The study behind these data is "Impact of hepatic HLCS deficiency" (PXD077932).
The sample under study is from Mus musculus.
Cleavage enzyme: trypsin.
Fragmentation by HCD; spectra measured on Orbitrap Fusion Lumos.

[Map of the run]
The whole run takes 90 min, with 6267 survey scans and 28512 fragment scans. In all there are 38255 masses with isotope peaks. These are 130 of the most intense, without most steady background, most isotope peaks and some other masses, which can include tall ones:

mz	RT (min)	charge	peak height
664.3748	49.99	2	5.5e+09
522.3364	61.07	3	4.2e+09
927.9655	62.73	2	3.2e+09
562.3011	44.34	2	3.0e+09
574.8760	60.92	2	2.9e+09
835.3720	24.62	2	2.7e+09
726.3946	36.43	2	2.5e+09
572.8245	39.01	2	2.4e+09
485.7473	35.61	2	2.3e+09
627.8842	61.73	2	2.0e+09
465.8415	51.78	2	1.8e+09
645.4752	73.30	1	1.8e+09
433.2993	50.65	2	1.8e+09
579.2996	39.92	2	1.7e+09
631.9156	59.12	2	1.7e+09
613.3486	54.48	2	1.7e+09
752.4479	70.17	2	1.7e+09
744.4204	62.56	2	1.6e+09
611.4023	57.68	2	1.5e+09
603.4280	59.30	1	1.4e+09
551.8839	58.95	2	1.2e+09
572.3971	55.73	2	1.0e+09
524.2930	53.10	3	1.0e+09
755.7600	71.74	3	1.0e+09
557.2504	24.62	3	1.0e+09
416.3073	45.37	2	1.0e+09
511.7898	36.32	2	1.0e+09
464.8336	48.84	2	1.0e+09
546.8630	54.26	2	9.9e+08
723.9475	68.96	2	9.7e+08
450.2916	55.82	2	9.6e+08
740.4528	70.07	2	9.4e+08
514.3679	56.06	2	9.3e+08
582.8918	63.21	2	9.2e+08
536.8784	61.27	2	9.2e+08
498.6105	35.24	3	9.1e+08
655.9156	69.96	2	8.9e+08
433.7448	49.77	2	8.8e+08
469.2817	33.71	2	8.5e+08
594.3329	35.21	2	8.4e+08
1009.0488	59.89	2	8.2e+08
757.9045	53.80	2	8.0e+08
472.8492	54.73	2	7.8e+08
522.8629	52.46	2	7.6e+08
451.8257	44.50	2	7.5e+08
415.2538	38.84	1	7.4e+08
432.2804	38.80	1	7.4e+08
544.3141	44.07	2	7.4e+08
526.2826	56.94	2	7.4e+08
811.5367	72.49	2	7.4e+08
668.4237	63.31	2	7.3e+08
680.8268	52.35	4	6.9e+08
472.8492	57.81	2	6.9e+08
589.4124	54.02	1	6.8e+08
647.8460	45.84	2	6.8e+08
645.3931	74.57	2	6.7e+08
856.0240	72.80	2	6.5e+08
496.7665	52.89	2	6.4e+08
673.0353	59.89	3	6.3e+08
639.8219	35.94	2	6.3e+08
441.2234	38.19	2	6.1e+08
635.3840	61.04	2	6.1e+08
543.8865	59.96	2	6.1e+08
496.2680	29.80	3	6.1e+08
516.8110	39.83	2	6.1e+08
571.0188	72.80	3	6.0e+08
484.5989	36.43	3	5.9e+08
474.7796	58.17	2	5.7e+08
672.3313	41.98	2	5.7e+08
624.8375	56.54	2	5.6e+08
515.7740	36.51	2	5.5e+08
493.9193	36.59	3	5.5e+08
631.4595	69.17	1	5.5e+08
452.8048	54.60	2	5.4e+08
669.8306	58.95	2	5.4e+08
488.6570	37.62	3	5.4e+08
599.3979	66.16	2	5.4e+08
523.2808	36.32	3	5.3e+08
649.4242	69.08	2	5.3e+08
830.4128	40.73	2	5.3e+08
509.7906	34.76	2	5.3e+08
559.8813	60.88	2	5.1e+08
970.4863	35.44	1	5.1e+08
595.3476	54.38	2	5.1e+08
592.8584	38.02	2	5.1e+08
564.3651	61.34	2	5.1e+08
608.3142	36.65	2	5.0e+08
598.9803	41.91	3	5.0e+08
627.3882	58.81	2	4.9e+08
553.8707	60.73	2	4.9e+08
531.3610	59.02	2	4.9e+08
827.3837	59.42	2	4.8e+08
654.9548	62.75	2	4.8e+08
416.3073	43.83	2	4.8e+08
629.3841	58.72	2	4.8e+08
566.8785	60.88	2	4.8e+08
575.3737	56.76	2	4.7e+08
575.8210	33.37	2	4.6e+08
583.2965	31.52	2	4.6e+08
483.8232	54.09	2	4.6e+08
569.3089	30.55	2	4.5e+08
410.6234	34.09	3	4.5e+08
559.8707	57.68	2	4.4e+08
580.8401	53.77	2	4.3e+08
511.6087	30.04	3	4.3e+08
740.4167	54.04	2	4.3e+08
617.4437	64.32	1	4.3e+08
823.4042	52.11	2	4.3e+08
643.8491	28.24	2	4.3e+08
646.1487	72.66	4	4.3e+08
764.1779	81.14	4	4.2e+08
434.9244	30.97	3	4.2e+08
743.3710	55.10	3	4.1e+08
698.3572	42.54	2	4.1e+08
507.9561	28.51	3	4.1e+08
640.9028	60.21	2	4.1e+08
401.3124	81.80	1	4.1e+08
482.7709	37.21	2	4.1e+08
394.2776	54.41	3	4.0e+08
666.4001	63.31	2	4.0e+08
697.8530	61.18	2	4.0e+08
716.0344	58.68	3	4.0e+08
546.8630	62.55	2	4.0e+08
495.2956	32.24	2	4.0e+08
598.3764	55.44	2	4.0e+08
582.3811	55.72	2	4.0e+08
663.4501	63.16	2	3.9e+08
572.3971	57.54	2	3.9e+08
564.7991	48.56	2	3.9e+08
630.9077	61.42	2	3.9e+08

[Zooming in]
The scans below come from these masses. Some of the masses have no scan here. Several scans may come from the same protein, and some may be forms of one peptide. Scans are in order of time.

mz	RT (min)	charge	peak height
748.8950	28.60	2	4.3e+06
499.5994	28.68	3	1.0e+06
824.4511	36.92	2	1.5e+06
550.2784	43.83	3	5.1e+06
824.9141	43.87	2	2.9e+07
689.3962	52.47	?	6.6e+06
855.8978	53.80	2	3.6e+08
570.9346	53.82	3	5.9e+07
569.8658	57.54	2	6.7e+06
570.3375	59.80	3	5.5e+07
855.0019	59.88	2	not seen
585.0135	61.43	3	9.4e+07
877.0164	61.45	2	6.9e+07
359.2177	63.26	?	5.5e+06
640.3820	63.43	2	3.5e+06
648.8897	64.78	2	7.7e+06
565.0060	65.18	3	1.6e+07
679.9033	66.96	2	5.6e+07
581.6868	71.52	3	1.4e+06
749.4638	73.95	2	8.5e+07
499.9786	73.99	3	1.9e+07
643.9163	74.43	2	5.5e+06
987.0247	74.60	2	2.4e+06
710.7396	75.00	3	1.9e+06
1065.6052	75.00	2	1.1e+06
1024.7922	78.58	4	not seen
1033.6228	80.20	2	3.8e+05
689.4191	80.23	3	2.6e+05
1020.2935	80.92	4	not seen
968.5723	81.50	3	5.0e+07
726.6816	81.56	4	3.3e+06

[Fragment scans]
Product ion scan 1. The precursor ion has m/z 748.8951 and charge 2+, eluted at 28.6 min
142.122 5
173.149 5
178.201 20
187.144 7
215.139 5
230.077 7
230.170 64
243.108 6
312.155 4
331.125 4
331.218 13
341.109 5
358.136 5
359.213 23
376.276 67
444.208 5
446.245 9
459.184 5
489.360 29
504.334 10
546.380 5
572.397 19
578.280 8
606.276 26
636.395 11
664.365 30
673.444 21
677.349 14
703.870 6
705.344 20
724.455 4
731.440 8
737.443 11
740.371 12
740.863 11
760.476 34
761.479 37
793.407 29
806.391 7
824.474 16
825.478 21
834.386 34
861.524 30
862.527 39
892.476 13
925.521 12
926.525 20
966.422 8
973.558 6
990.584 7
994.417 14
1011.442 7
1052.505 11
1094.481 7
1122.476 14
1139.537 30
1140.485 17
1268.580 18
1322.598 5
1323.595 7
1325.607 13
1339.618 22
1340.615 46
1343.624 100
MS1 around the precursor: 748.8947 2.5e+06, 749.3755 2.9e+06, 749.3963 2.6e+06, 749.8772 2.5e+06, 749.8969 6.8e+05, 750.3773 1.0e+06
Candidate peptides:
  LTDNQTSTM(+15.99)IK(+229.16) [high, 99%]
Source protein: Protein argonaute-3 (Ago3, Q8CJF9) (or a close relative)
Peak labels:
376.276 → y1
230.170 → whole tag
760.476 → y5-CH4SO
861.524 → y6-CH4SO
489.360 → y2
673.444 → y4-CH4SO
572.397 → y3-CH4SO
824.474 → y5
925.521 → y6
636.395 → y3
737.443 → y4
187.144 → a2
215.139 → b2
444.208 → b4
312.155 → b3-H2O

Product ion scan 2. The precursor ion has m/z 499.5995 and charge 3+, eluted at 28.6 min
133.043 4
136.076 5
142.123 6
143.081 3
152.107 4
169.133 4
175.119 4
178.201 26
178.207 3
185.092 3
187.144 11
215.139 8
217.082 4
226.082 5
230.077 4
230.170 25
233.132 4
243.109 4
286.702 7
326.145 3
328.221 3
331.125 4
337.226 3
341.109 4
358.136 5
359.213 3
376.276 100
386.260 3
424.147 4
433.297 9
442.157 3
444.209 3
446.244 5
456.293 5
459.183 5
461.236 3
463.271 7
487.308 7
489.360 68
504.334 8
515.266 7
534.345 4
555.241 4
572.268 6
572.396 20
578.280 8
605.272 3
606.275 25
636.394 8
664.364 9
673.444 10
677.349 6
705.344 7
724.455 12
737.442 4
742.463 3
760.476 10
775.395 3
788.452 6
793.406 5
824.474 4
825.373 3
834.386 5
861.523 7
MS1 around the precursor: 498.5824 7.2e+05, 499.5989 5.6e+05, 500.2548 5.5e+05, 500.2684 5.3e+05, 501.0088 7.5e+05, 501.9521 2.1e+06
The same neutral mass as scan 1, at another charge and at about the same time. The peaks in common include that scan's b2, b4, y1, y2, y3, y4 and y5.
Candidate peptides:
  LTDNQTSTM(+15.99)IK(+229.16) [high, 99%]
Source protein: Protein argonaute-3 (Ago3, Q8CJF9) (or a close relative)
Peak labels:
376.276 → y1
489.360 → y2
230.170 → whole tag
572.396 → y3-CH4SO
187.144 → a2
673.444 → y4-CH4SO
760.476 → y5-CH4SO
636.394 → y3
215.139 → b2
861.523 → y6-CH4SO
572.268 → b5
459.183 → TDNQ internal
358.136 → DNQ internal
824.474 → y5
555.241 → b5-NH3
331.125 → TDN internal
737.442 → y4
444.209 → b4

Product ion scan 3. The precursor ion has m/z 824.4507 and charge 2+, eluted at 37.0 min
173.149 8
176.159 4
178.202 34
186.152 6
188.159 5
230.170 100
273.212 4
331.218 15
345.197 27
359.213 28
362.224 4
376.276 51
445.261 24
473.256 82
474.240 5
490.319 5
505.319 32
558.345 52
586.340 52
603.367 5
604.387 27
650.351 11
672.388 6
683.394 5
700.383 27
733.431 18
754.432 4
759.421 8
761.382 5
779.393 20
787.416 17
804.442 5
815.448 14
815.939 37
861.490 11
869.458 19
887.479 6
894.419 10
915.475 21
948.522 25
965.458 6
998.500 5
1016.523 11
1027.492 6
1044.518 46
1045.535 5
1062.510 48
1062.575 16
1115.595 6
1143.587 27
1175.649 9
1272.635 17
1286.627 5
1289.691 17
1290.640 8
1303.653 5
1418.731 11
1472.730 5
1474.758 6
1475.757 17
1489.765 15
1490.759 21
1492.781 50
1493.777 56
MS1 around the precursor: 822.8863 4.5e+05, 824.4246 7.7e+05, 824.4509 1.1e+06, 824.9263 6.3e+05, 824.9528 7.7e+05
Candidate peptides:
  (+229.16)-ENINSQEVEK(+229.16) [high, 99%]
Source protein: Pinin (Pnn, O35691)
Peak labels:
230.170 → whole tag
473.256 → b2
586.340 → b3
558.345 → a3
376.276 → y1
1044.518 → b7
815.939 → parent-NH3 2+
505.319 → y2
359.213 → b1
604.387 → y3
700.383 → b4
1143.587 → b8
948.522 → y6
445.261 → a2
915.475 → b6
733.431 → y4
787.416 → b5
1272.635 → b9
1289.691 → y9
331.218 → a1
815.448 → parent-H2O 2+
1016.523 → a7
861.490 → y5
1175.649 → y8
759.421 → a5
1115.595 → a8
672.388 → a4
1027.492 → b7-NH3
887.479 → a6
1045.535 → y7-NH3
Another precursor seems to contribute: (+229.16)-DQLPADEC(+57.02)NK(+229.16) (2+), giving y2 490.319, y3 650.351, b4 683.394, b5 754.432, y4 779.393, b6 869.458, y5 894.419, y6 965.458, b7 998.500, y7 1062.510, y9 1303.653

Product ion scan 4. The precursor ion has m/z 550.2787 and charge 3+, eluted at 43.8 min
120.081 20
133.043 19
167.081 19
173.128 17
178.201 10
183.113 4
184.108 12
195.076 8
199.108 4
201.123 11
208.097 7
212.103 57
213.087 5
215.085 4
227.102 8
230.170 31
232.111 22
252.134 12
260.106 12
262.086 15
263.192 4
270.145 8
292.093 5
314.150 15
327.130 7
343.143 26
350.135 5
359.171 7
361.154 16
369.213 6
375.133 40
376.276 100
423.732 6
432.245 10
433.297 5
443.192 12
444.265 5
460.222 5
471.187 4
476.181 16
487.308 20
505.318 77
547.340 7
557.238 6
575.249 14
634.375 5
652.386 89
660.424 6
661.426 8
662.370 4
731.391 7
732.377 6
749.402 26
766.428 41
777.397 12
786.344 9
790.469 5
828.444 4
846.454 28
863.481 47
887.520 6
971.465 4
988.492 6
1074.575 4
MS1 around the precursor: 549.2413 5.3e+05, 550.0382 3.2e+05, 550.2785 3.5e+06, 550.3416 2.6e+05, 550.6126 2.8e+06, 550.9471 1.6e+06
Candidate peptides:
  VTC(+57.02)VDPNPNFEK(+229.16) [high, 99%]
Source protein: Thiol S-methyltransferase TMT1B (Tmt1b, Q9DD20)
Peak labels:
376.276 → y1
652.386 → y3
505.318 → y2
212.103 → PN internal
863.481 → y5
766.428 → y4
375.133 → C(+57.02)VD internal
230.170 → whole tag
846.454 → y5-NH3
343.143 → b3-H2O
749.402 → y4-NH3
232.111 → C(+57.02)V-CO internal
120.081 → Imm-F
487.308 → y2-H2O
133.043 → Imm-C(cam)
173.128 → a2
361.154 → b3
476.181 → TC(+57.02)VD internal
262.086 → TC(+57.02) internal
575.249 → b5
184.108 → PN-CO internal
260.106 → C(+57.02)V internal
201.123 → b2
432.245 → y5 2+
786.344 → b7
327.130 → DPN internal
359.171 → PNF internal
423.732 → y5-NH3 2+
557.238 → b5-H2O
634.375 → y3-H2O
213.087 → DP internal
460.222 → b4
183.113 → b2-H2O
1074.575 → y7

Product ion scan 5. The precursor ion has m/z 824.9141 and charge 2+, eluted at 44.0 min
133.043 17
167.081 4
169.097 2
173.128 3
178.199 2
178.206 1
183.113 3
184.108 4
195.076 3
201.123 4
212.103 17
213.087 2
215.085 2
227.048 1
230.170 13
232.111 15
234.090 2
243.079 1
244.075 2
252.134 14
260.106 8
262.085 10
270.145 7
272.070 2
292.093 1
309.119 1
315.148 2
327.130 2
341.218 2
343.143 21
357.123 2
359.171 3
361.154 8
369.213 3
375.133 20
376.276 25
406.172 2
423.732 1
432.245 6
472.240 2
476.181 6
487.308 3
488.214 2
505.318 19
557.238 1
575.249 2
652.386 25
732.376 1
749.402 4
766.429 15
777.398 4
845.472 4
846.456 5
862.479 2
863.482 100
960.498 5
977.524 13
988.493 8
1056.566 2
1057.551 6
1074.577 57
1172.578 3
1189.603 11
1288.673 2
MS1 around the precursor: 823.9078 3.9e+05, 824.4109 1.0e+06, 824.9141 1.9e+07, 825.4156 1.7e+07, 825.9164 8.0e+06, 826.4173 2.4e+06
Same neutral mass as scan 4, in a different charge state and at about the same time. Recurring here: that scan's b3, b5, y1, y2, y3, y4, y5 and y7.
Candidate peptides:
  VTC(+57.02)VDPNPNFEK(+229.16) [high, 99%]
Source protein: Thiol S-methyltransferase TMT1B (Tmt1b, Q9DD20)
Peak labels:
863.482 → y5
1074.577 → y7
376.276 → y1
652.386 → y3
343.143 → b3-H2O
375.133 → C(+57.02)VD internal
505.318 → y2
212.103 → PN internal
133.043 → Imm-C(cam)
232.111 → C(+57.02)V-CO internal
766.429 → y4
230.170 → whole tag
977.524 → y6
1189.603 → y8
262.085 → TC(+57.02) internal
361.154 → b3
260.106 → C(+57.02)V internal
1057.551 → y7-NH3
476.181 → TC(+57.02)VD internal
846.456 → y5-NH3
960.498 → y6-NH3
749.402 → y4-NH3
201.123 → b2
184.108 → PN-CO internal
845.472 → y5-H2O
173.128 → a2
359.171 → PNF internal
183.113 → b2-H2O
487.308 → y2-H2O
1172.578 → y8-NH3
488.214 → PNFE internal
575.249 → b5
327.130 → DPN internal
1288.673 → y9
244.075 → TC(+57.02)-H2O internal
1056.566 → y7-H2O
213.087 → DP internal
234.090 → TC(+57.02)-CO internal
557.238 → b5-H2O

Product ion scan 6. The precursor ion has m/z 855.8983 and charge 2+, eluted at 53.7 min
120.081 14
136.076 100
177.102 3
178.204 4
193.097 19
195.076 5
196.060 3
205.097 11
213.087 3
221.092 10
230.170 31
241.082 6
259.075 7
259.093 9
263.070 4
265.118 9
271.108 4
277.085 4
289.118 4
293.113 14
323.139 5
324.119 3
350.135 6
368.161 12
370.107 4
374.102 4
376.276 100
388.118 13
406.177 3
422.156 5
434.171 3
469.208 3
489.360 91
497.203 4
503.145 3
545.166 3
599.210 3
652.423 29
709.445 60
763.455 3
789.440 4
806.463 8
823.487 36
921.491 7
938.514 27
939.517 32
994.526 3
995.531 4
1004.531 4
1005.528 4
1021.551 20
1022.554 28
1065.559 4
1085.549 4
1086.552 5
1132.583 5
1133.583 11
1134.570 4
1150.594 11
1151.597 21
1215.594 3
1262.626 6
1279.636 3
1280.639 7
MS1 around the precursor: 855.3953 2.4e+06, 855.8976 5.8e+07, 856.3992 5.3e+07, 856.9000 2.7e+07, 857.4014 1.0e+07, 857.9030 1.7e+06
Candidate peptides:
  FGYEEM(+15.99)DNGYLK(+229.16) [high, 99%]
Source protein: Peroxisomal acyl-coenzyme A oxidase 1 (Acox1, Q9R0H0)
Peak labels:
136.076 → Imm-Y
376.276 → y1
489.360 → y2
709.445 → y4
823.487 → y5
939.517 → y6 13C
230.170 → whole tag
652.423 → y3
938.514 → y6
1021.551 → y7-CH4SO
193.097 → GY-CO internal
120.081 → Imm-F
293.113 → YE internal
368.161 → b3
205.097 → b2
1150.594 → y8-CH4SO
221.092 → GY internal
265.118 → YE-CO internal
259.093 → EE internal
806.463 → y5-NH3
259.075 → EM(+15.99)-H2O internal
921.491 → y6-NH3
350.135 → GYE internal
241.082 → EE-H2O internal
422.156 → YEE internal
263.070 → M(+15.99)D internal
497.203 → b4
277.085 → EM(+15.99) internal
1085.549 → y7
469.208 → a4
177.102 → a2
1279.636 → y9-CH4SO

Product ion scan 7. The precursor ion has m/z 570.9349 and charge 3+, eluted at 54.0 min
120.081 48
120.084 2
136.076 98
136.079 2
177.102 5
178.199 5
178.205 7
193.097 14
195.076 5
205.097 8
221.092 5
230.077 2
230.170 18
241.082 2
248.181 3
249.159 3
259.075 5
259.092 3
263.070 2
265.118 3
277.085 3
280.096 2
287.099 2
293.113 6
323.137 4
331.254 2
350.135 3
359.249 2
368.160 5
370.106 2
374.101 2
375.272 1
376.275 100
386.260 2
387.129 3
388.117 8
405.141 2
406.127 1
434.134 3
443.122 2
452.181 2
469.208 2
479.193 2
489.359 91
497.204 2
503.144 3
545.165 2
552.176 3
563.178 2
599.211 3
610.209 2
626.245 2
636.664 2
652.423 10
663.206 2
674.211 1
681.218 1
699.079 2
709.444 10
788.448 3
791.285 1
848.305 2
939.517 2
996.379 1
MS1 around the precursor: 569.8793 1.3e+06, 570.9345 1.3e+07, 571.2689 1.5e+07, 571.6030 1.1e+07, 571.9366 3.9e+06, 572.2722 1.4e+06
The same neutral mass as scan 6, in a different charge state and at about the same time. Recurring here: that scan's b2, b3, b4, y1, y2, y3 and y4.
Candidate peptides:
  FGYEEM(+15.99)DNGYLK(+229.16) [high, 99%]
Source protein: Peroxisomal acyl-coenzyme A oxidase 1 (Acox1, Q9R0H0)
Peak labels:
376.275 → y1
136.076 → Imm-Y
489.359 → y2
120.081 → Imm-F
230.170 → whole tag
193.097 → GY-CO internal
709.444 → y4
652.423 → y3
388.117 → EEM(+15.99)-H2O internal
205.097 → b2
293.113 → YE internal
221.092 → GY internal
177.102 → a2
259.075 → EM(+15.99)-H2O internal
368.160 → b3
434.134 → M(+15.99)DNG internal
265.118 → YE-CO internal
277.085 → EM(+15.99) internal
259.092 → EE internal
350.135 → GYE internal
359.249 → y1-NH3
287.099 → DNG internal
263.070 → M(+15.99)D internal
230.077 → DN internal
626.245 → b5
469.208 → a4
479.193 → b4-H2O
241.082 → EE-H2O internal
497.204 → b4
406.127 → EEM(+15.99) internal

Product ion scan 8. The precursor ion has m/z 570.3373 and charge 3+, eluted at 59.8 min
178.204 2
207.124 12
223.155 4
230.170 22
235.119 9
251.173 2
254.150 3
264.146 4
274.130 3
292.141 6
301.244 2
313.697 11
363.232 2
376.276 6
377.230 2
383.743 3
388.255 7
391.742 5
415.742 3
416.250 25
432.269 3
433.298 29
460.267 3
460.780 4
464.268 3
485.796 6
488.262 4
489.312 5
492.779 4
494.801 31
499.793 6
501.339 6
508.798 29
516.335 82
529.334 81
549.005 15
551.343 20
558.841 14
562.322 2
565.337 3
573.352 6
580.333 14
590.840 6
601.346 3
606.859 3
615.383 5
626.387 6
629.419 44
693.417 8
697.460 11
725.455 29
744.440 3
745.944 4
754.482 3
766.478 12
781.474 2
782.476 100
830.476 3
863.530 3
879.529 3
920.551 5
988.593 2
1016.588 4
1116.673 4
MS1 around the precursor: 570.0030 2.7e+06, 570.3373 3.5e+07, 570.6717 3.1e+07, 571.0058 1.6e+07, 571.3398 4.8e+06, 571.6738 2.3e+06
Candidate peptides:
  (+229.16)-WLPVGPHIM(+15.99)GK(+229.16) [high, 99%]
Source protein: Thiol S-methyltransferase TMT1B (Tmt1b, Q9DD20)
Peak labels:
782.476 → b5
516.335 → y3-CH4SO
529.334 → b2
629.419 → y4-CH4SO
508.798 → b7 2+
433.298 → y2
725.455 → b4
416.250 → b1
230.170 → whole tag
549.005 → parent-CH4SO 3+
580.333 → y3
558.841 → y9-CH4SO 2+
766.478 → y5-CH4SO
207.124 → PH-CO internal
697.460 → a4
235.119 → PH internal
693.417 → y4
388.255 → a1
626.387 → b3
292.141 → GPH internal
501.339 → a2
376.276 → y1
590.840 → y9 2+
499.793 → b7-H2O 2+
920.551 → y7-CH4SO
1016.588 → b7
492.779 → y7 2+
488.262 → PVGPH internal
1116.673 → y9-CH4SO
460.780 → y7-CH4SO 2+
863.530 → y6-CH4SO
415.742 → y5 2+
383.743 → y5-CH4SO 2+
254.150 → PVG internal
754.482 → a5
565.337 → b8 2+
601.346 → PVGPHI internal
464.268 → y6 2+
432.269 → y6-CH4SO 2+
830.476 → y5
879.529 → b6
988.593 → a7
562.322 → y3-H2O

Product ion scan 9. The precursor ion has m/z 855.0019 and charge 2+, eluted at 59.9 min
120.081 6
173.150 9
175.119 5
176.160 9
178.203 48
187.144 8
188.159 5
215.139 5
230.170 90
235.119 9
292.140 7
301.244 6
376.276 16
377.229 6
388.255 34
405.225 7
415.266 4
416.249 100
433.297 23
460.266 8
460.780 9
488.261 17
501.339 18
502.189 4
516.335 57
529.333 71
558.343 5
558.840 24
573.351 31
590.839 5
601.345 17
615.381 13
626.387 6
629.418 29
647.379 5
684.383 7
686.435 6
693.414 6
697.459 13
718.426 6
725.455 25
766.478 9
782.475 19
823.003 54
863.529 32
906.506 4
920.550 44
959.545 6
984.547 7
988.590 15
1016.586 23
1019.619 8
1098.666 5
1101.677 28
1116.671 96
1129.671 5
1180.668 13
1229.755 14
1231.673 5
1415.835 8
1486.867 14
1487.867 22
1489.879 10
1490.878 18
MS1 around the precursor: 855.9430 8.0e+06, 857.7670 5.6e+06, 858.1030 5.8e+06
The same neutral mass as scan 8, in a different charge state and at about the same time. The peaks in common include that scan's b3, b4, b5, b7, y1, y2, y4 and y9 2+.
Candidate peptides:
  (+229.16)-WLPVGPHIM(+15.99)GK(+229.16) [high, 99%]
Source protein: Thiol S-methyltransferase TMT1B (Tmt1b, Q9DD20)
Peak labels:
416.249 → b1
1116.671 → y9-CH4SO
230.170 → whole tag
529.333 → b2
516.335 → y3-CH4SO
823.003 → parent-CH4SO 2+
920.550 → y7-CH4SO
388.255 → a1
863.529 → y6-CH4SO
629.418 → y4-CH4SO
1101.677 → a8
725.455 → b4
558.840 → y9-CH4SO 2+
1016.586 → b7
433.297 → y2
782.475 → b5
501.339 → a2
601.345 → PVGPHI internal
488.261 → PVGPH internal
376.276 → y1
988.590 → a7
1229.755 → y10-CH4SO
615.381 → y10-CH4SO 2+
697.459 → a4
1180.668 → y9
766.478 → y5-CH4SO
1019.619 → y8-CH4SO
984.547 → y7
292.140 → GPH internal
405.225 → GPHI internal
693.414 → y4
626.387 → b3
590.839 → y9 2+
647.379 → y10 2+
1129.671 → b8

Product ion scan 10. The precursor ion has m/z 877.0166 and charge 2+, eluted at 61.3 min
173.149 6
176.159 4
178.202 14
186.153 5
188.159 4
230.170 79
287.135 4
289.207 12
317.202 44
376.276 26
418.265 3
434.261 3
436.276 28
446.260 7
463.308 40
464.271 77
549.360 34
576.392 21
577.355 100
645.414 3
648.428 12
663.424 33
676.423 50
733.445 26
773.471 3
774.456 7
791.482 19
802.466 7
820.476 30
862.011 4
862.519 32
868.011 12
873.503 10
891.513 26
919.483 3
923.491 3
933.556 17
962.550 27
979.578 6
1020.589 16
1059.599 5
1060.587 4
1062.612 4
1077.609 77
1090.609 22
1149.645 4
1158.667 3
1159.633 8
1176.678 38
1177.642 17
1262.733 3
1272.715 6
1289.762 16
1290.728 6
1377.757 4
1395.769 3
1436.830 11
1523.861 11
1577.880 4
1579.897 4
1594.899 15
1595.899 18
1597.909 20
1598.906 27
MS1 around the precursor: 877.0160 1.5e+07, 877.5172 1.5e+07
Candidate peptides:
  (+229.16)-SFLVGSAAQSLSK(+229.16) [high, 99%]
Source protein: Peroxisomal acyl-coenzyme A oxidase 1 (Acox1, Q9R0H0)
Peak labels:
577.355 → b3
230.170 → whole tag
1077.609 → y9
464.271 → b2
676.423 → b4
317.202 → b1
463.308 → y2
1176.678 → y10
549.360 → a3
663.424 → y4
862.519 → y6
820.476 → b6
436.276 → a2
962.550 → b8
891.513 → b7
733.445 → b5
376.276 → y1
1090.609 → b9
576.392 → y3
791.482 → y5
1177.642 → b10
933.556 → y7
1020.589 → y8
1289.762 → y11
868.011 → parent-H2O 2+
648.428 → a4
289.207 → a1
1436.830 → y12
873.503 → b7-H2O
1159.633 → b10-H2O
446.260 → b2-H2O
802.466 → b6-H2O
774.456 → y5-NH3
1290.728 → b11
1272.715 → b11-H2O
1059.599 → y9-H2O
1062.612 → a9
1060.587 → y9-NH3
287.135 → AQS internal
1149.645 → a10
1377.757 → b12
773.471 → y5-H2O
645.414 → y4-H2O
1262.733 → a11
1158.667 → y10-H2O

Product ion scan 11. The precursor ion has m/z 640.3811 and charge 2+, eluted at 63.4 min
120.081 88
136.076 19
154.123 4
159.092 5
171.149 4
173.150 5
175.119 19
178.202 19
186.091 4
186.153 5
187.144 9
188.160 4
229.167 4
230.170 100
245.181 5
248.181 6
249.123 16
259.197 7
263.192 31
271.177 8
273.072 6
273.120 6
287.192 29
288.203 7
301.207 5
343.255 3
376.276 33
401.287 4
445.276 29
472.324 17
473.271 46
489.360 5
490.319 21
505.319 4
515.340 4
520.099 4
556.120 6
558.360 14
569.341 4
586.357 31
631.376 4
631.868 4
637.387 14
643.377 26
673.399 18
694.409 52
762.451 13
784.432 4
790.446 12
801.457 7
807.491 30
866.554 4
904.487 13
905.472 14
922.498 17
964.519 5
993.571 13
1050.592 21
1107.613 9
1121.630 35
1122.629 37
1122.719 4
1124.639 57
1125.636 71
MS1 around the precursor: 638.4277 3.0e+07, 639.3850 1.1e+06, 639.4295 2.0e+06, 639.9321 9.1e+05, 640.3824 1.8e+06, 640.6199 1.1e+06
Candidate peptides:
  (+229.16)-GWLGFNK(+229.16) [high, 99%]
Source protein: Superoxide dismutase [Mn], mitochondrial (Sod2, P09671)
Peak labels:
230.170 → whole tag
120.081 → Imm-F
694.409 → y4
473.271 → b2
376.276 → y1
586.357 → b3
807.491 → y5
287.192 → b1
445.276 → a2
643.377 → b4
490.319 → y2
637.387 → y3
558.360 → a3
762.451 → a5
904.487 → b6
993.571 → y6
790.446 → b5
259.197 → a1
159.092 → Imm-W
631.376 → parent-H2O 2+
631.868 → parent-NH3 2+

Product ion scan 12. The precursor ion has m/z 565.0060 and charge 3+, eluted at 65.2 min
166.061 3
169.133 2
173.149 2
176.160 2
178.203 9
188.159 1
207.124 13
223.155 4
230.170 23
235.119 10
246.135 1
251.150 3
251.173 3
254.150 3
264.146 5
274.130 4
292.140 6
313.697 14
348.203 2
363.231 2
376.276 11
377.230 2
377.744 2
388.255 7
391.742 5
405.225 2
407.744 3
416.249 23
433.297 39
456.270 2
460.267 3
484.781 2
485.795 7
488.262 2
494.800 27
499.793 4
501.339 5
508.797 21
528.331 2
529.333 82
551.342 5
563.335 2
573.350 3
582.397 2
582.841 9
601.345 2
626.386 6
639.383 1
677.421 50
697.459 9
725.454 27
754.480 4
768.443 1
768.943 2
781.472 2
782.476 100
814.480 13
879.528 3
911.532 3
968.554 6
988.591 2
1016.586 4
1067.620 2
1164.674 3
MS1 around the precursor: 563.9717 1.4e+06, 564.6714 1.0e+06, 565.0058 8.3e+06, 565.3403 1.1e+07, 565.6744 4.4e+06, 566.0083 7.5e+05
Relative to scan 9, this peptide measures about 15.99 Da lighter. The peaks in common include scan 9's b1, b2, b3, b4, b5, b7, y1 and y2. Shifted by that mass, divided by the ion's charge: that scan's y4 to 677.421, y7 to 968.554, y9 to 1164.674, y9 2+ to 582.841, y10 2+ to 639.383.
Candidate peptides:
  (+229.16)-WLPVGPHIMGK(+229.16) [high, 99%]
Source protein: Thiol S-methyltransferase TMT1B (Tmt1b, Q9DD20)
Peak labels:
782.476 → b5
529.333 → b2
677.421 → y4
433.297 → y2
725.454 → b4
230.170 → whole tag
416.249 → b1
508.797 → b7 2+
814.480 → y5
207.124 → PH-CO internal
376.276 → y1
235.119 → PH internal
697.459 → a4
582.841 → y9 2+
388.255 → a1
292.140 → GPH internal
626.386 → b3
968.554 → y7
501.339 → a2
223.155 → HI-CO internal
754.480 → a5
1016.586 → b7
499.793 → b7-H2O 2+
254.150 → PVG internal
407.744 → y5 2+
911.532 → y6
1164.674 → y9
251.150 → HI internal
879.528 → b6
488.262 → PVGPH internal
456.270 → y6 2+
484.781 → y7 2+
601.345 → PVGPHI internal
405.225 → GPHI internal
348.203 → PHI internal
988.591 → a7
1067.620 → y8
639.383 → y10 2+

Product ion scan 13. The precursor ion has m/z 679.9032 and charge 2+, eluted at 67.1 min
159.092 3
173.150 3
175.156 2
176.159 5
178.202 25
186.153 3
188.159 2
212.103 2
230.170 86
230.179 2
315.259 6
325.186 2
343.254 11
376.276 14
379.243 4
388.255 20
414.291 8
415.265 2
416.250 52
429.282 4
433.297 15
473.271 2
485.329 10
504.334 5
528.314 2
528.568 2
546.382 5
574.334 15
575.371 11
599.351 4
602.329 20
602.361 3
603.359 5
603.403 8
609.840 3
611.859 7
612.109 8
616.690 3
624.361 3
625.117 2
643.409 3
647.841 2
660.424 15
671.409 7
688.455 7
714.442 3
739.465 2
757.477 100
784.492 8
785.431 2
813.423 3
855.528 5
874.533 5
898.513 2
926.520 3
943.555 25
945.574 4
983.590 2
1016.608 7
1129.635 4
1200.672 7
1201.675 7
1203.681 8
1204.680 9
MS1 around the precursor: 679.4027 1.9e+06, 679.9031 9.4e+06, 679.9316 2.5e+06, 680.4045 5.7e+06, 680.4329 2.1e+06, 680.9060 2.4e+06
Candidate peptides:
  (+229.16)-WWPGGLGK(+229.16) [high, 99%]
Source protein: Peroxisomal acyl-coenzyme A oxidase 1 (Acox1, Q9R0H0)
Peak labels:
757.477 → y6
230.170 → whole tag
416.250 → b1
943.555 → y7
602.329 → b2
388.255 → a1
433.297 → y2
574.334 → a2
660.424 → y5
376.276 → y1
603.403 → y4
546.382 → y3
379.243 → y6 2+
813.423 → b5
159.092 → Imm-W
212.103 → PGG internal
785.431 → a5
325.186 → PGGL internal

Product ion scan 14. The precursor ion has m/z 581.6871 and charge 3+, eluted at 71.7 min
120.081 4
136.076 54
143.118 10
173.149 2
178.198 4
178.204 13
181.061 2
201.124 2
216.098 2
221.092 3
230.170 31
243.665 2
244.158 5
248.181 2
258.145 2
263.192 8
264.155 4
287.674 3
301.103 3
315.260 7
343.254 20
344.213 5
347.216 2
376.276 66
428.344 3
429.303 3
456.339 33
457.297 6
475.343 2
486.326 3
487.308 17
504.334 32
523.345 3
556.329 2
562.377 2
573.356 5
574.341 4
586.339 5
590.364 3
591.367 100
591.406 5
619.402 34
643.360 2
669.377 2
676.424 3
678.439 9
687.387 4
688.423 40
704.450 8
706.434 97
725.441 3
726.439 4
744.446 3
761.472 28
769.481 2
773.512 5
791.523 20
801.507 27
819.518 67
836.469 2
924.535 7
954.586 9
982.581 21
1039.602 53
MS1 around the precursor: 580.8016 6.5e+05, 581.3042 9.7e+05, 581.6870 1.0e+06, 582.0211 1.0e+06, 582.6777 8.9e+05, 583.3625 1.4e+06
Candidate peptides:
  (+229.16)-LLYSLYGISQK(+229.16) [high, 99%]
Source protein: Peroxisomal acyl-coenzyme A oxidase 1 (Acox1, Q9R0H0)
Peak labels:
591.367 → y3
706.434 → b4
819.518 → b5
376.276 → y1
136.076 → Imm-Y
1039.602 → b7
688.423 → b4-H2O
619.402 → b3
456.339 → b2
504.334 → y2
230.170 → whole tag
761.472 → y5
801.507 → b5-H2O
982.581 → b6
343.254 → b1
791.523 → a5
487.308 → y2-NH3
954.586 → a6
678.439 → a4
704.450 → y4
315.260 → a1
924.535 → y6
591.406 → a3
344.213 → y4-NH3 2+
573.356 → y3-H2O
244.158 → y2-NH3 2+
574.341 → y3-NH3
428.344 → a2
287.674 → y3-NH3 2+
486.326 → y2-H2O
221.092 → YG internal
744.446 → y5-NH3
216.098 → SQ internal
201.124 → SL internal
258.145 → GIS internal

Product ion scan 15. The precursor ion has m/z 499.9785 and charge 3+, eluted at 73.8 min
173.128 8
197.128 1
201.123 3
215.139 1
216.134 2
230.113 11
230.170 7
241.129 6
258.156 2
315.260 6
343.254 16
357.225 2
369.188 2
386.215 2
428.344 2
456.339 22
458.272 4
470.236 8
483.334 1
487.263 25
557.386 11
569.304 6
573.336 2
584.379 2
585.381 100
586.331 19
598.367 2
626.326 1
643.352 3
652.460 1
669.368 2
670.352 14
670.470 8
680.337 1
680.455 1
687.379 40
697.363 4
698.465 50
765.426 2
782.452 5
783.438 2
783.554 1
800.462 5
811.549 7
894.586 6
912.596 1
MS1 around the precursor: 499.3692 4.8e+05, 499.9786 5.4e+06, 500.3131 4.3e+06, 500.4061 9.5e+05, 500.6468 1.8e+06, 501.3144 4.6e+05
Candidate peptides:
  (+229.16)-ILELLTVTRPN [high, 99%]
Source protein: Peroxisomal acyl-coenzyme A oxidase 1 (Acox1, Q9R0H0)
Peak labels:
585.381 → b3
698.465 → b4
687.379 → y6
487.263 → y4
456.339 → b2
586.331 → y5
343.254 → b1
670.352 → y6-NH3
230.113 → y2
557.386 → a3
173.128 → TV-CO internal
470.236 → y4-NH3
670.470 → a4
811.549 → b5
230.170 → whole tag
315.260 → a1
569.304 → y5-NH3
894.586 → b6-H2O
800.462 → y7
782.452 → y7-H2O
458.272 → TVTR internal
201.123 → TV internal
369.188 → y3-NH3
258.156 → TR internal
386.215 → y3
357.225 → VTR internal
783.438 → y7-NH3
428.344 → a2
669.368 → y6-H2O
680.455 → b4-H2O
215.139 → LT internal
912.596 → b6
783.554 → a5
197.128 → LT-H2O internal

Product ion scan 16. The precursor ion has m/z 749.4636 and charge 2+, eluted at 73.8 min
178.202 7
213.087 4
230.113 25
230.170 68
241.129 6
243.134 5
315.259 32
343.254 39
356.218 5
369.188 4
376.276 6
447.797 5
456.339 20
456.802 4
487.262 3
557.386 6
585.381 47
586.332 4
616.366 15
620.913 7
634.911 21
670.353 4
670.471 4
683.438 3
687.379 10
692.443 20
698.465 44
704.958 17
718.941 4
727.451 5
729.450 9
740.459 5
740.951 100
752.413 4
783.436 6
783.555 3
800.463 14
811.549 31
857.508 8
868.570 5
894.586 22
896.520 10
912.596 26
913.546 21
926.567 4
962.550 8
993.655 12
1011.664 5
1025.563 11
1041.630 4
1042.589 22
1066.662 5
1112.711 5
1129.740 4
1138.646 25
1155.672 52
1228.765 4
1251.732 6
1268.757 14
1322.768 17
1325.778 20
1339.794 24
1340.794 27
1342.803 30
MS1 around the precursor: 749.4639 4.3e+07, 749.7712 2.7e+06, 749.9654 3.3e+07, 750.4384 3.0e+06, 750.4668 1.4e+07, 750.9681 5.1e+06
Same neutral mass as scan 15, in a different charge state and at about the same time. Recurring here: that scan's b4, b5, b6, y2, y4, y5, y6 and y7.
Candidate peptides:
  (+229.16)-ILELLTVTRPN [high, 99%]
Source protein: Peroxisomal acyl-coenzyme A oxidase 1 (Acox1, Q9R0H0)
Peak labels:
740.951 → parent-NH3 2+
230.170 → whole tag
1155.672 → y10
585.381 → b3
698.465 → b4
343.254 → b1
315.259 → a1
811.549 → b5
912.596 → b6
1138.646 → y10-NH3
230.113 → y2
1042.589 → y9
894.586 → b6-H2O
634.911 → b9 2+
913.546 → y8
456.339 → b2
800.463 → y7
993.655 → b7-H2O
1025.563 → y9-NH3
896.520 → y8-NH3
687.379 → y6
557.386 → a3
783.436 → y7-NH3
740.459 → parent-H2O 2+
1112.711 → b8
356.218 → LEL internal
243.134 → LE internal
1011.664 → b7
369.188 → y3-NH3
670.353 → y6-NH3
670.471 → a4
586.332 → y5
213.087 → y2-NH3
683.438 → b10 2+
487.262 → y4
783.555 → a5

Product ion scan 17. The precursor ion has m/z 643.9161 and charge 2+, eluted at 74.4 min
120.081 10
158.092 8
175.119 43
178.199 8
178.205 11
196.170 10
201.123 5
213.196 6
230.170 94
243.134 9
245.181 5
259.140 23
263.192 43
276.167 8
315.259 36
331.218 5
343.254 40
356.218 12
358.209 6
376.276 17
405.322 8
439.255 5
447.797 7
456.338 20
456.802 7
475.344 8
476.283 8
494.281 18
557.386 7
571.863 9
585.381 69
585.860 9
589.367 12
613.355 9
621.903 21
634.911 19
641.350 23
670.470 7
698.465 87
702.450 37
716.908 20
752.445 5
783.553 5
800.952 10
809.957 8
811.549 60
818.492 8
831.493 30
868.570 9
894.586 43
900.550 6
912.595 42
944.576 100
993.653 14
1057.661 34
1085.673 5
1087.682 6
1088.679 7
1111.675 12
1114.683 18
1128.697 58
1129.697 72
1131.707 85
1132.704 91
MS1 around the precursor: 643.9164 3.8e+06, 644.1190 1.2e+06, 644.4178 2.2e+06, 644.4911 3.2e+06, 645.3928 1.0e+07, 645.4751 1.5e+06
Relative to scan 16, the neutral mass is about 211.10 Da lighter. Recurring here: scan 16's b1, b2, b3, b4, b5 and b6. Moved by the same mass: scan 16's y4 to 276.167 (y2 here), y6 to 476.283 (y4 here), y7 to 589.367 (y5 here), y8 to 702.450 (y6 here), y9 to 831.493 (y7 here).
Candidate peptides:
  (+229.16)-ILELLTVTR [high, 99%]
Source protein: Peroxisomal acyl-coenzyme A oxidase 1 (Acox1, Q9R0H0)
Peak labels:
944.576 → y8
230.170 → whole tag
698.465 → b4
585.381 → b3
811.549 → b5
894.586 → b6-H2O
175.119 → y1
912.595 → b6
343.254 → b1
702.450 → y6
315.259 → a1
831.493 → y7
259.140 → y2-NH3
456.338 → b2
634.911 → parent-H2O 2+
993.653 → b7-H2O
356.218 → LEL internal
589.367 → y5
243.134 → LE internal
276.167 → y2
476.283 → y4
158.092 → y1-NH3
557.386 → a3
670.470 → a4
358.209 → y3-NH3
201.123 → TV internal
783.553 → a5

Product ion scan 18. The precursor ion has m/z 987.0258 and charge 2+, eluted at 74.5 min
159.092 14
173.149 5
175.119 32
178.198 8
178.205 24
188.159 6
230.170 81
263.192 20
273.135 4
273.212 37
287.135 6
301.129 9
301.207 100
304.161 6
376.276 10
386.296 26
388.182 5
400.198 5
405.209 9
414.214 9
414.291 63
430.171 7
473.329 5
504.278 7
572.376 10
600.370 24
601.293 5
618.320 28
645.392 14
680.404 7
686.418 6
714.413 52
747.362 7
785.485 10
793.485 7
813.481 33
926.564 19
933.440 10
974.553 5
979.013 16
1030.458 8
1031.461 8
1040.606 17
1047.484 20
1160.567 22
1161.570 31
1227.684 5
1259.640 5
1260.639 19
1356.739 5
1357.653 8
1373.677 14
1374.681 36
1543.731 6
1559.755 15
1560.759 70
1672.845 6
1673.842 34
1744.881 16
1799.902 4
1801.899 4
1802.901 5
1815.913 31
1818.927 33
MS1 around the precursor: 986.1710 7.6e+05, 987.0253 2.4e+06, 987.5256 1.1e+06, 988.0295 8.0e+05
Candidate peptides:
  (+229.16)-AIWNVINWENVTER [high, 99%]
Source protein: Superoxide dismutase [Mn], mitochondrial (Sod2, P09671)
Peak labels:
301.207 → b1
230.170 → whole tag
414.291 → b2
714.413 → b4
273.212 → a1
813.481 → b5
175.119 → y1
618.320 → y5
386.296 → a2
600.370 → b3
1160.567 → y9
1047.484 → y8
926.564 → b6
1040.606 → b7
1559.755 → y12
159.092 → Imm-W
1373.677 → y11
785.485 → a5
933.440 → y7
572.376 → a3
301.129 → WN internal
414.214 → IWN internal
405.209 → y3
1031.461 → y8-NH3 13C
1030.458 → y8-NH3
747.362 → y6
504.278 → y4
430.171 → NWE internal
686.418 → a4
304.161 → y2
1672.845 → y13
287.135 → y2-NH3
1259.640 → y10
388.182 → y3-NH3
601.293 → y5-NH3
400.198 → WNV internal
273.135 → WN-CO internal

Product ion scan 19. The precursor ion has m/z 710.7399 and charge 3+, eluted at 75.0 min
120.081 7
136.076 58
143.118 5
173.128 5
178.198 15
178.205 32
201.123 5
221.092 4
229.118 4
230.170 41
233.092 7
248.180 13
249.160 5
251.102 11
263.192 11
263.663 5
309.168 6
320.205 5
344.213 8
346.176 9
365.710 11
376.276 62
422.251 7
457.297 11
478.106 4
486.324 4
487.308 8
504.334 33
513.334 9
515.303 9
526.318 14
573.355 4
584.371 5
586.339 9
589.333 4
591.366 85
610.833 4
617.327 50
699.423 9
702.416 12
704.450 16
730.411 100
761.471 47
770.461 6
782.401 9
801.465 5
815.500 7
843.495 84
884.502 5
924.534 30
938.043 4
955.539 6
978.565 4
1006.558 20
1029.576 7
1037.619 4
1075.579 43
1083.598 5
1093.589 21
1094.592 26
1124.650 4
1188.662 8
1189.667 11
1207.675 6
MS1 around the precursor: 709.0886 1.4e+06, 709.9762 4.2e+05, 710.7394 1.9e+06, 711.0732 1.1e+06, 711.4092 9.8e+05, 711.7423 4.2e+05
Relative to scan 14, this peptide measures about 387.16 Da heavier. Recurring here: scan 14's y1, y2, y3, y4, y5 and y6. Shifted by that mass: that scan's b1 to 730.411 (b4 here), b2 to 843.495 (b5 here), b3 to 1006.558 (b6 here), b4 to 1093.589 (b7 here).
Candidate peptides:
  (+229.16)-NLC(+57.02)LLYSLYGISQK(+229.16) [high, 99%]
Source protein: Peroxisomal acyl-coenzyme A oxidase 1 (Acox1, Q9R0H0)
Peak labels:
730.411 → b4
591.366 → y3
843.495 → b5
376.276 → y1
136.076 → Imm-Y
617.327 → b3
761.471 → y5
1075.579 → b7-H2O
230.170 → whole tag
504.334 → y2
924.534 → y6
1094.592 → b7 13C
1093.589 → b7
1006.558 → b6
704.450 → y4
702.416 → a4
457.297 → b2
251.102 → YS internal
1189.667 → b8-H2O 13C
1188.662 → b8-H2O
487.308 → y2-NH3
344.213 → b1
233.092 → YS-H2O internal
815.500 → a5
201.123 → SL internal
173.128 → SL-CO internal
589.333 → a3
1124.650 → y8
978.565 → a6
573.355 → y3-H2O
1037.619 → y7
486.324 → y2-H2O
221.092 → YG internal

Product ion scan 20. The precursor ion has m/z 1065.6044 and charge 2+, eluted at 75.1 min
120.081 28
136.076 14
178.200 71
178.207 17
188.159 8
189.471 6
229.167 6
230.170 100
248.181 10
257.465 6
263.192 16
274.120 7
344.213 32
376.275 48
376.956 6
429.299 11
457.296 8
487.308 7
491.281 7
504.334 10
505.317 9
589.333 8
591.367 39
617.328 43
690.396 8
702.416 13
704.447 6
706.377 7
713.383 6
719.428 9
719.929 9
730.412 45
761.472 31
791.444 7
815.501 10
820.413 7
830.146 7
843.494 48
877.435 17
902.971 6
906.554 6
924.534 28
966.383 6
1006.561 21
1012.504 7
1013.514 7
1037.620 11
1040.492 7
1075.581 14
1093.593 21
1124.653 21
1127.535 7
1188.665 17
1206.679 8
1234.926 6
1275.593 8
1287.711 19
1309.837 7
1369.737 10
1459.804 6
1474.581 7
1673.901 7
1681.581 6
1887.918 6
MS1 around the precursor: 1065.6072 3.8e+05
Same neutral mass as scan 19, in a different charge state and at about the same time. Recurring here: that scan's y1, y2, y3, y4, y5, y6, y7 and y8.
Candidate peptides:
  (+229.16)-NLC(+57.02)LLYSLYGISQK(+229.16) [high, 99%]
Source protein: Peroxisomal acyl-coenzyme A oxidase 1 (Acox1, Q9R0H0)
Peak labels:
230.170 → whole tag
376.275 → y1
843.494 → b5
730.412 → b4
617.328 → b3
591.367 → y3
344.213 → b1
761.472 → y5
924.534 → y6
1093.593 → b7
1124.653 → y8
1006.561 → b6
1287.711 → y9
1188.665 → b8-H2O
1075.581 → b7-H2O
136.076 → Imm-Y
702.416 → a4
1037.620 → y7
429.299 → a2
815.501 → a5
504.334 → y2
1369.737 → b9
1206.679 → b8
589.333 → a3
457.296 → b2
1673.901 → y12
274.120 → LC(+57.02) internal
487.308 → y2-NH3
704.447 → y4
713.383 → b4-NH3

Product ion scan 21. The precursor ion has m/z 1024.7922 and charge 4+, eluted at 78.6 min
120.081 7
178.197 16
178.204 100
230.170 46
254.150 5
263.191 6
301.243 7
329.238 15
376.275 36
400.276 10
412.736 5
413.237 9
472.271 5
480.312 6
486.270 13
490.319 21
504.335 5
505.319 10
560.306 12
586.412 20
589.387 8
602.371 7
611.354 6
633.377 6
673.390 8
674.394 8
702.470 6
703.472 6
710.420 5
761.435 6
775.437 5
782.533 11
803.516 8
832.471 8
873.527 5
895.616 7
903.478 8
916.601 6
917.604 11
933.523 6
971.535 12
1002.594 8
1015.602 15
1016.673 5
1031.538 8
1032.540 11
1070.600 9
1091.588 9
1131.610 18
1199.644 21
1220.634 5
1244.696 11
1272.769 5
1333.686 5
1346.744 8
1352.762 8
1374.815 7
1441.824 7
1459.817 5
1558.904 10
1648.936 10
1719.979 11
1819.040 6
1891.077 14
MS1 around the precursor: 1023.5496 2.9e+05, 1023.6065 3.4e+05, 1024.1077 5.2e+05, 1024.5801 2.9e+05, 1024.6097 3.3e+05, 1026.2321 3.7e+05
Candidate peptides:
  (+229.16)-LHMVNFVEPVGLNYSM(+15.99)FIPTLLNQGTTAQQEK(+229.16) as its M+2 isotope [low, 50%]
  (+229.16)-LHMVNFVEPVGLN(+0.98)YSM(+15.99)FIPTLLNQGTTAQQEK(+229.16) as its M+1 isotope [very low, 30%]
  (+229.16)-LHMVNFVEPVGLNYSM(+15.99)FIPTLLNQ(+0.98)GTTAQQEK(+229.16) as its M+1 isotope [very low, 5%]
  none of these [very low, 15%]
Deamidation and a 13C precursor both add about 1 Da.
Source protein: Peroxisomal acyl-coenzyme A oxidase 1 (Acox1, Q9R0H0)
Peak labels for the first candidate:
230.170 → whole tag
376.275 → y1
1199.644 → b8
486.270 → b6 2+
971.535 → b6
505.319 → y2
1091.588 → y8
413.237 → b5 2+ 13C
1070.600 → b7
832.471 → y5
120.081 → Imm-F
611.354 → b3
761.435 → y4
480.312 → b2
933.523 → y6
633.377 → y3
710.420 → b4
412.736 → b5 2+
254.150 → PVG internal
1333.686 → y10

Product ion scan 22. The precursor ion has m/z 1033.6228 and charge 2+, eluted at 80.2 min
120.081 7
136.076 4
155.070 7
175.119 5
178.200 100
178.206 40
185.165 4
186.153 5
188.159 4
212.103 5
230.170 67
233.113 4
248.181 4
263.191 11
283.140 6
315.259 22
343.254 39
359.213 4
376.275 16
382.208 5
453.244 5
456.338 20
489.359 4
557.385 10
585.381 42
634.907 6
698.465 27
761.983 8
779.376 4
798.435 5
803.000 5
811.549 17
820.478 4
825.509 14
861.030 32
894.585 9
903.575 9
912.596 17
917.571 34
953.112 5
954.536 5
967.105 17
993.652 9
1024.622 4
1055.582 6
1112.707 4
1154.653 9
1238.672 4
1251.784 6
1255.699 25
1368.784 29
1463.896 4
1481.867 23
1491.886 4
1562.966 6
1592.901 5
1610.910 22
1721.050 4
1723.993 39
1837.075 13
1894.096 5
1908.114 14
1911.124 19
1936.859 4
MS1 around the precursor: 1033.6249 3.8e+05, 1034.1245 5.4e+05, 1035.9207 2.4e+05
Against scan 15, this peptide measures about 568.32 Da heavier. Shared peaks include scan 15's b1, b2, b3, b4, b5 and b6. Moved by the same mass: that scan's y2 to 798.435 (y8 here), y3 to 954.536 (y9 here), y4 to 1055.582 (y10 here), y5 to 1154.653 (y11 here), y6 to 1255.699 (y12 here).
Candidate peptides:
  (+229.16)-ILELLTVTRPNAVALVD [high, 99%]
Source protein: Peroxisomal acyl-coenzyme A oxidase 1 (Acox1, Q9R0H0)
Peak labels:
230.170 → whole tag
585.381 → b3
343.254 → b1
1723.993 → y16
917.571 → b15 2+
861.030 → b14 2+
1368.784 → y13
698.465 → b4
1255.699 → y12
1481.867 → y14
315.259 → a1
1610.910 → y15
456.338 → b2
967.105 → b16 2+
912.596 → b6
811.549 → b5
825.509 → b13 2+
557.385 → a3
1154.653 → y11
894.585 → b6-H2O
993.652 → b7-H2O
1055.582 → y10
283.140 → PNA internal
634.907 → b9 2+
1251.784 → b9-NH3
798.435 → y8
954.536 → y9
1592.901 → y15-H2O
453.244 → PNAVA internal
382.208 → PNAV internal
212.103 → PN internal
1112.707 → b8
1238.672 → y12-NH3
1721.050 → b14
233.113 → y2
1024.622 → parent-H2O 2+

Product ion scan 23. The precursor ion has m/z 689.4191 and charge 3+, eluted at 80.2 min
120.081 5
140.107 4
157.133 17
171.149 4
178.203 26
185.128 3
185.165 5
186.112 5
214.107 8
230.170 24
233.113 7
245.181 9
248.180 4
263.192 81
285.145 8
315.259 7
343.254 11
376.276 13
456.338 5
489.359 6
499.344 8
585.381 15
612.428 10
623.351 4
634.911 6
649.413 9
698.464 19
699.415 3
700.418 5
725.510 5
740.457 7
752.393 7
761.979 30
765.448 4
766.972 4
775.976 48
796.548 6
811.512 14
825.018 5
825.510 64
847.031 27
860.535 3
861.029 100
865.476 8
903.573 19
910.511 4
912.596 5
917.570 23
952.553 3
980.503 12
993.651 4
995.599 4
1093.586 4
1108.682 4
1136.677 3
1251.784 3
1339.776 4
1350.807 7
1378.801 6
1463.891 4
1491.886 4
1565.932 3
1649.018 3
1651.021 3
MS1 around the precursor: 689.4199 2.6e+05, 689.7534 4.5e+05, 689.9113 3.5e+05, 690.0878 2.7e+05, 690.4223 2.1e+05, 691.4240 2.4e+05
The same neutral mass as scan 22, at another charge and at about the same time. Recurring here: that scan's b3, b4, b6, b9 2+, b13 2+, b14 2+, b15 2+ and y2.
Candidate peptides:
  (+229.16)-ILELLTVTRPNAVALVD [high, 99%]
Source protein: Peroxisomal acyl-coenzyme A oxidase 1 (Acox1, Q9R0H0)
Peak labels:
861.029 → b14 2+
825.510 → b13 2+
775.976 → b12 2+
230.170 → whole tag
917.570 → b15 2+
698.464 → b4
157.133 → AL-CO internal
585.381 → b3
343.254 → b1
233.113 → y2
740.457 → b11 2+
315.259 → a1
634.911 → b9 2+
912.596 → b6
456.338 → b2
766.972 → b12-H2O 2+
993.651 → b7-H2O
1251.784 → b9-NH3
185.128 → AL internal

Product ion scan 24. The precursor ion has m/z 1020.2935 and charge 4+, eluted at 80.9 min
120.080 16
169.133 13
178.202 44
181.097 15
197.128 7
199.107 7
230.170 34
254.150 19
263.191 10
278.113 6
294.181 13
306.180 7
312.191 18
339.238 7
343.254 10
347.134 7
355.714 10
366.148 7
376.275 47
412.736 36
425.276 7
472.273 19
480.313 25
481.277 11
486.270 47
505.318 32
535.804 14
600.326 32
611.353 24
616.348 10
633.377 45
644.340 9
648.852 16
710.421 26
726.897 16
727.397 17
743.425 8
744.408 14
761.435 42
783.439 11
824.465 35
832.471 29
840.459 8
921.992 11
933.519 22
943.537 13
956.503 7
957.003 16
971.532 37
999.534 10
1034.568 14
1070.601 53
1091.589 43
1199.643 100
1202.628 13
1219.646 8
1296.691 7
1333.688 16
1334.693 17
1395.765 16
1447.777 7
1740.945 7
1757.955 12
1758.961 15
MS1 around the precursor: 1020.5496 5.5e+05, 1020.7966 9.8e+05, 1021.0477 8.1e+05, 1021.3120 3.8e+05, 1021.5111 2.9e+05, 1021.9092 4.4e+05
Candidate peptides:
  (+229.16)-LHMVNFVEPVGLNYSMFIPTLLNQGTTAQQEK(+229.16) [high, 99%]
Source protein: Peroxisomal acyl-coenzyme A oxidase 1 (Acox1, Q9R0H0)
Peak labels:
1199.643 → b8
1070.601 → b7
376.275 → y1
486.270 → b6 2+
633.377 → y3
1091.589 → y8
761.435 → y4
971.532 → b6
412.736 → b5 2+
824.465 → b5
230.170 → whole tag
600.326 → b8 2+
505.318 → y2
832.471 → y5
710.421 → b4
480.313 → b2
611.353 → b3
933.519 → y6
254.150 → PVG internal
312.191 → IPT internal
727.397 → b11 2+ 13C
1334.693 → y10 13C
726.897 → b11 2+
1333.688 → y10
120.080 → Imm-F
957.003 → b15-NH3 2+
648.852 → b9 2+
1395.765 → b10
181.097 → PT-H2O internal
1758.961 → y14 13C
535.804 → b7 2+
744.408 → y4-NH3
1034.568 → y7
169.133 → PV-CO internal
943.537 → a6
1202.628 → y9-NH3
294.181 → IPT-H2O internal
1757.955 → y14
783.439 → b12 2+
481.277 → PVGLN internal
921.992 → b14 2+
616.348 → y3-NH3
343.254 → b1
355.714 → b4 2+
644.340 → PVGLNY internal
1219.646 → y9
743.425 → y4-H2O
840.459 → b13 2+
306.180 → b3 2+
1296.691 → b9
199.107 → PT internal
1740.945 → y14-NH3
366.148 → SMF internal
425.276 → IPTL internal
197.128 → PV internal
956.503 → b15-H2O 2+
278.113 → NY internal

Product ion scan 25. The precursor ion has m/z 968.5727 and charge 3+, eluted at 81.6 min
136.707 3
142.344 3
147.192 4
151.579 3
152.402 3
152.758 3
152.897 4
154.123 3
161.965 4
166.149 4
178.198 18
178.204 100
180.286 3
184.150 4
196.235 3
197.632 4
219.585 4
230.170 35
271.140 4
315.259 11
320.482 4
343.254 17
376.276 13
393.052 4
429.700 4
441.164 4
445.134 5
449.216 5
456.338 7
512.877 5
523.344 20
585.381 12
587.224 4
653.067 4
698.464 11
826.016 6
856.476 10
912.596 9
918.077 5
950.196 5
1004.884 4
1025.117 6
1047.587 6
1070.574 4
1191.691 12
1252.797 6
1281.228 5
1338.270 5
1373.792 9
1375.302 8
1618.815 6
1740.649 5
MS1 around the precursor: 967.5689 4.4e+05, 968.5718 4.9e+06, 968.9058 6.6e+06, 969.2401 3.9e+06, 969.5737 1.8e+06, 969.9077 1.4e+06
Relative to scan 23, this peptide measures about 837.46 Da heavier. The peaks in common include scan 23's b1, b2, b3, b4 and b6. Shifted by that mass: that scan's y2 to 1070.574 (y7 here).
Candidate peptides:
  (+229.16)-ILELLTVTRPNAVALVDAFDFK(+229.16) [fairly high, 90%]
Source protein: Peroxisomal acyl-coenzyme A oxidase 1 (Acox1, Q9R0H0)
Peak labels:
230.170 → whole tag
523.344 → y2
343.254 → b1
376.276 → y1
585.381 → b3
315.259 → a1
698.464 → b4
856.476 → y5
912.596 → b6
456.338 → b2
1281.228 → y21 2+
1070.574 → y7

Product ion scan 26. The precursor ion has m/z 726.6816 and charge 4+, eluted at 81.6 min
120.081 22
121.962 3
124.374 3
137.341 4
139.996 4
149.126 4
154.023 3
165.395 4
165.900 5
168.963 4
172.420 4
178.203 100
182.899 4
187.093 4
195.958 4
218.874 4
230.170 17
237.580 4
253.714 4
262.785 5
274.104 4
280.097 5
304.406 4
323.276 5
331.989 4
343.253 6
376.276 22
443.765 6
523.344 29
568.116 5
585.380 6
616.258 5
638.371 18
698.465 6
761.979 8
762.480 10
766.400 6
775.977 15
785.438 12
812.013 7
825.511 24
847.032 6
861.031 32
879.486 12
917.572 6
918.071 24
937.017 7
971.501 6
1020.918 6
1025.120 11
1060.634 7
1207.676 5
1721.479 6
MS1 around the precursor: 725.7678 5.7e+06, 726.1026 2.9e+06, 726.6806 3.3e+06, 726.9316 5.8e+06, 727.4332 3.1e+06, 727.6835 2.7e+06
Same neutral mass as scan 25, in a different charge state and at about the same time. The peaks in common include scan 25's b1, b3, b4, y1 and y2.
Candidate peptides:
  (+229.16)-ILELLTVTRPNAVALVDAFDFK(+229.16) [high, 99%]
Source protein: Peroxisomal acyl-coenzyme A oxidase 1 (Acox1, Q9R0H0)
Peak labels:
861.031 → b14 2+
523.344 → y2
825.511 → b13 2+
120.081 → Imm-F
376.276 → y1
638.371 → y3
230.170 → whole tag
775.977 → b12 2+
785.438 → y4
917.572 → b15 2+
971.501 → y6
343.253 → b1
698.465 → b4
585.380 → b3

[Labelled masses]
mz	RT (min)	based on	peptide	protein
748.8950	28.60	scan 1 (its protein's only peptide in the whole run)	LTDNQTSTM(+15.99)IK(+229.16)	Ago3 (or a close relative) (rests on one peptide)
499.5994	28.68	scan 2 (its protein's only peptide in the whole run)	LTDNQTSTM(+15.99)IK(+229.16)	Ago3 (or a close relative) (rests on one peptide)
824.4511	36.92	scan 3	(+229.16)-ENINSQEVEK(+229.16)	Pnn
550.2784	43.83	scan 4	VTC(+57.02)VDPNPNFEK(+229.16)	Tmt1b
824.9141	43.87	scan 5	VTC(+57.02)VDPNPNFEK(+229.16)	Tmt1b
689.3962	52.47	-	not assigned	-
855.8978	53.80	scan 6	FGYEEM(+15.99)DNGYLK(+229.16)	Acox1
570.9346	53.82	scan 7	FGYEEM(+15.99)DNGYLK(+229.16)	Acox1
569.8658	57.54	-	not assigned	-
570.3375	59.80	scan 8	(+229.16)-WLPVGPHIM(+15.99)GK(+229.16)	Tmt1b
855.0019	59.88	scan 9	(+229.16)-WLPVGPHIM(+15.99)GK(+229.16)	Tmt1b
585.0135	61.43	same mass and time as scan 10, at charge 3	(+229.16)-SFLVGSAAQSLSK(+229.16)	Acox1
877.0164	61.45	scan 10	(+229.16)-SFLVGSAAQSLSK(+229.16)	Acox1
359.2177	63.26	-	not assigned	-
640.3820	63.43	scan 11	(+229.16)-GWLGFNK(+229.16)	Sod2
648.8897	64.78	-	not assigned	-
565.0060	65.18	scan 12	(+229.16)-WLPVGPHIMGK(+229.16)	Tmt1b
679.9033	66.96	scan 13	(+229.16)-WWPGGLGK(+229.16)	Acox1
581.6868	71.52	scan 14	(+229.16)-LLYSLYGISQK(+229.16)	Acox1
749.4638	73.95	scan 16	(+229.16)-ILELLTVTRPN	Acox1
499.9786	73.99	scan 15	(+229.16)-ILELLTVTRPN	Acox1
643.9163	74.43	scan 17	(+229.16)-ILELLTVTR	Acox1
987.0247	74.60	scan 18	(+229.16)-AIWNVINWENVTER	Sod2
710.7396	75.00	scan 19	(+229.16)-NLC(+57.02)LLYSLYGISQK(+229.16)	Acox1
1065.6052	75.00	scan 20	(+229.16)-NLC(+57.02)LLYSLYGISQK(+229.16)	Acox1
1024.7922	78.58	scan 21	(+229.16)-LHMVNFVEPVGLNYSM(+15.99)FIPTLLNQGTTAQQEK(+229.16) as its M+2 isotope (uncertain)	Acox1
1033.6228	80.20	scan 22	(+229.16)-ILELLTVTRPNAVALVD	Acox1
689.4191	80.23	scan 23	(+229.16)-ILELLTVTRPNAVALVD	Acox1
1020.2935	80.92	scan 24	(+229.16)-LHMVNFVEPVGLNYSMFIPTLLNQGTTAQQEK(+229.16)	Acox1
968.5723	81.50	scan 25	(+229.16)-ILELLTVTRPNAVALVDAFDFK(+229.16)	Acox1
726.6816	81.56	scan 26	(+229.16)-ILELLTVTRPNAVALVDAFDFK(+229.16)	Acox1

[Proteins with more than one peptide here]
- Scans 4, 5, 8, 9 and 12: 2 peptides of Thiol S-methyltransferase TMT1B (Tmt1b, Q9DD20). These scans cover residues 94-105 and 231-241 of its 244 residues.
- Scans 6, 7, 10, 13, 14, 15, 16, 17, 19, 20, 21, 22, 23, 24, 25 and 26: 10 peptides of Peroxisomal acyl-coenzyme A oxidase 1 (Acox1, Q9R0H0). These scans cover residues 91-122, 175-182, 230-241, 283-295, 557-570 and 592-613 of its 661 residues.
- Scans 11 and 18: 2 peptides of Superoxide dismutase [Mn], mitochondrial (Sod2, P09671). These scans cover residues 148-154 and 203-216 of its 222 residues.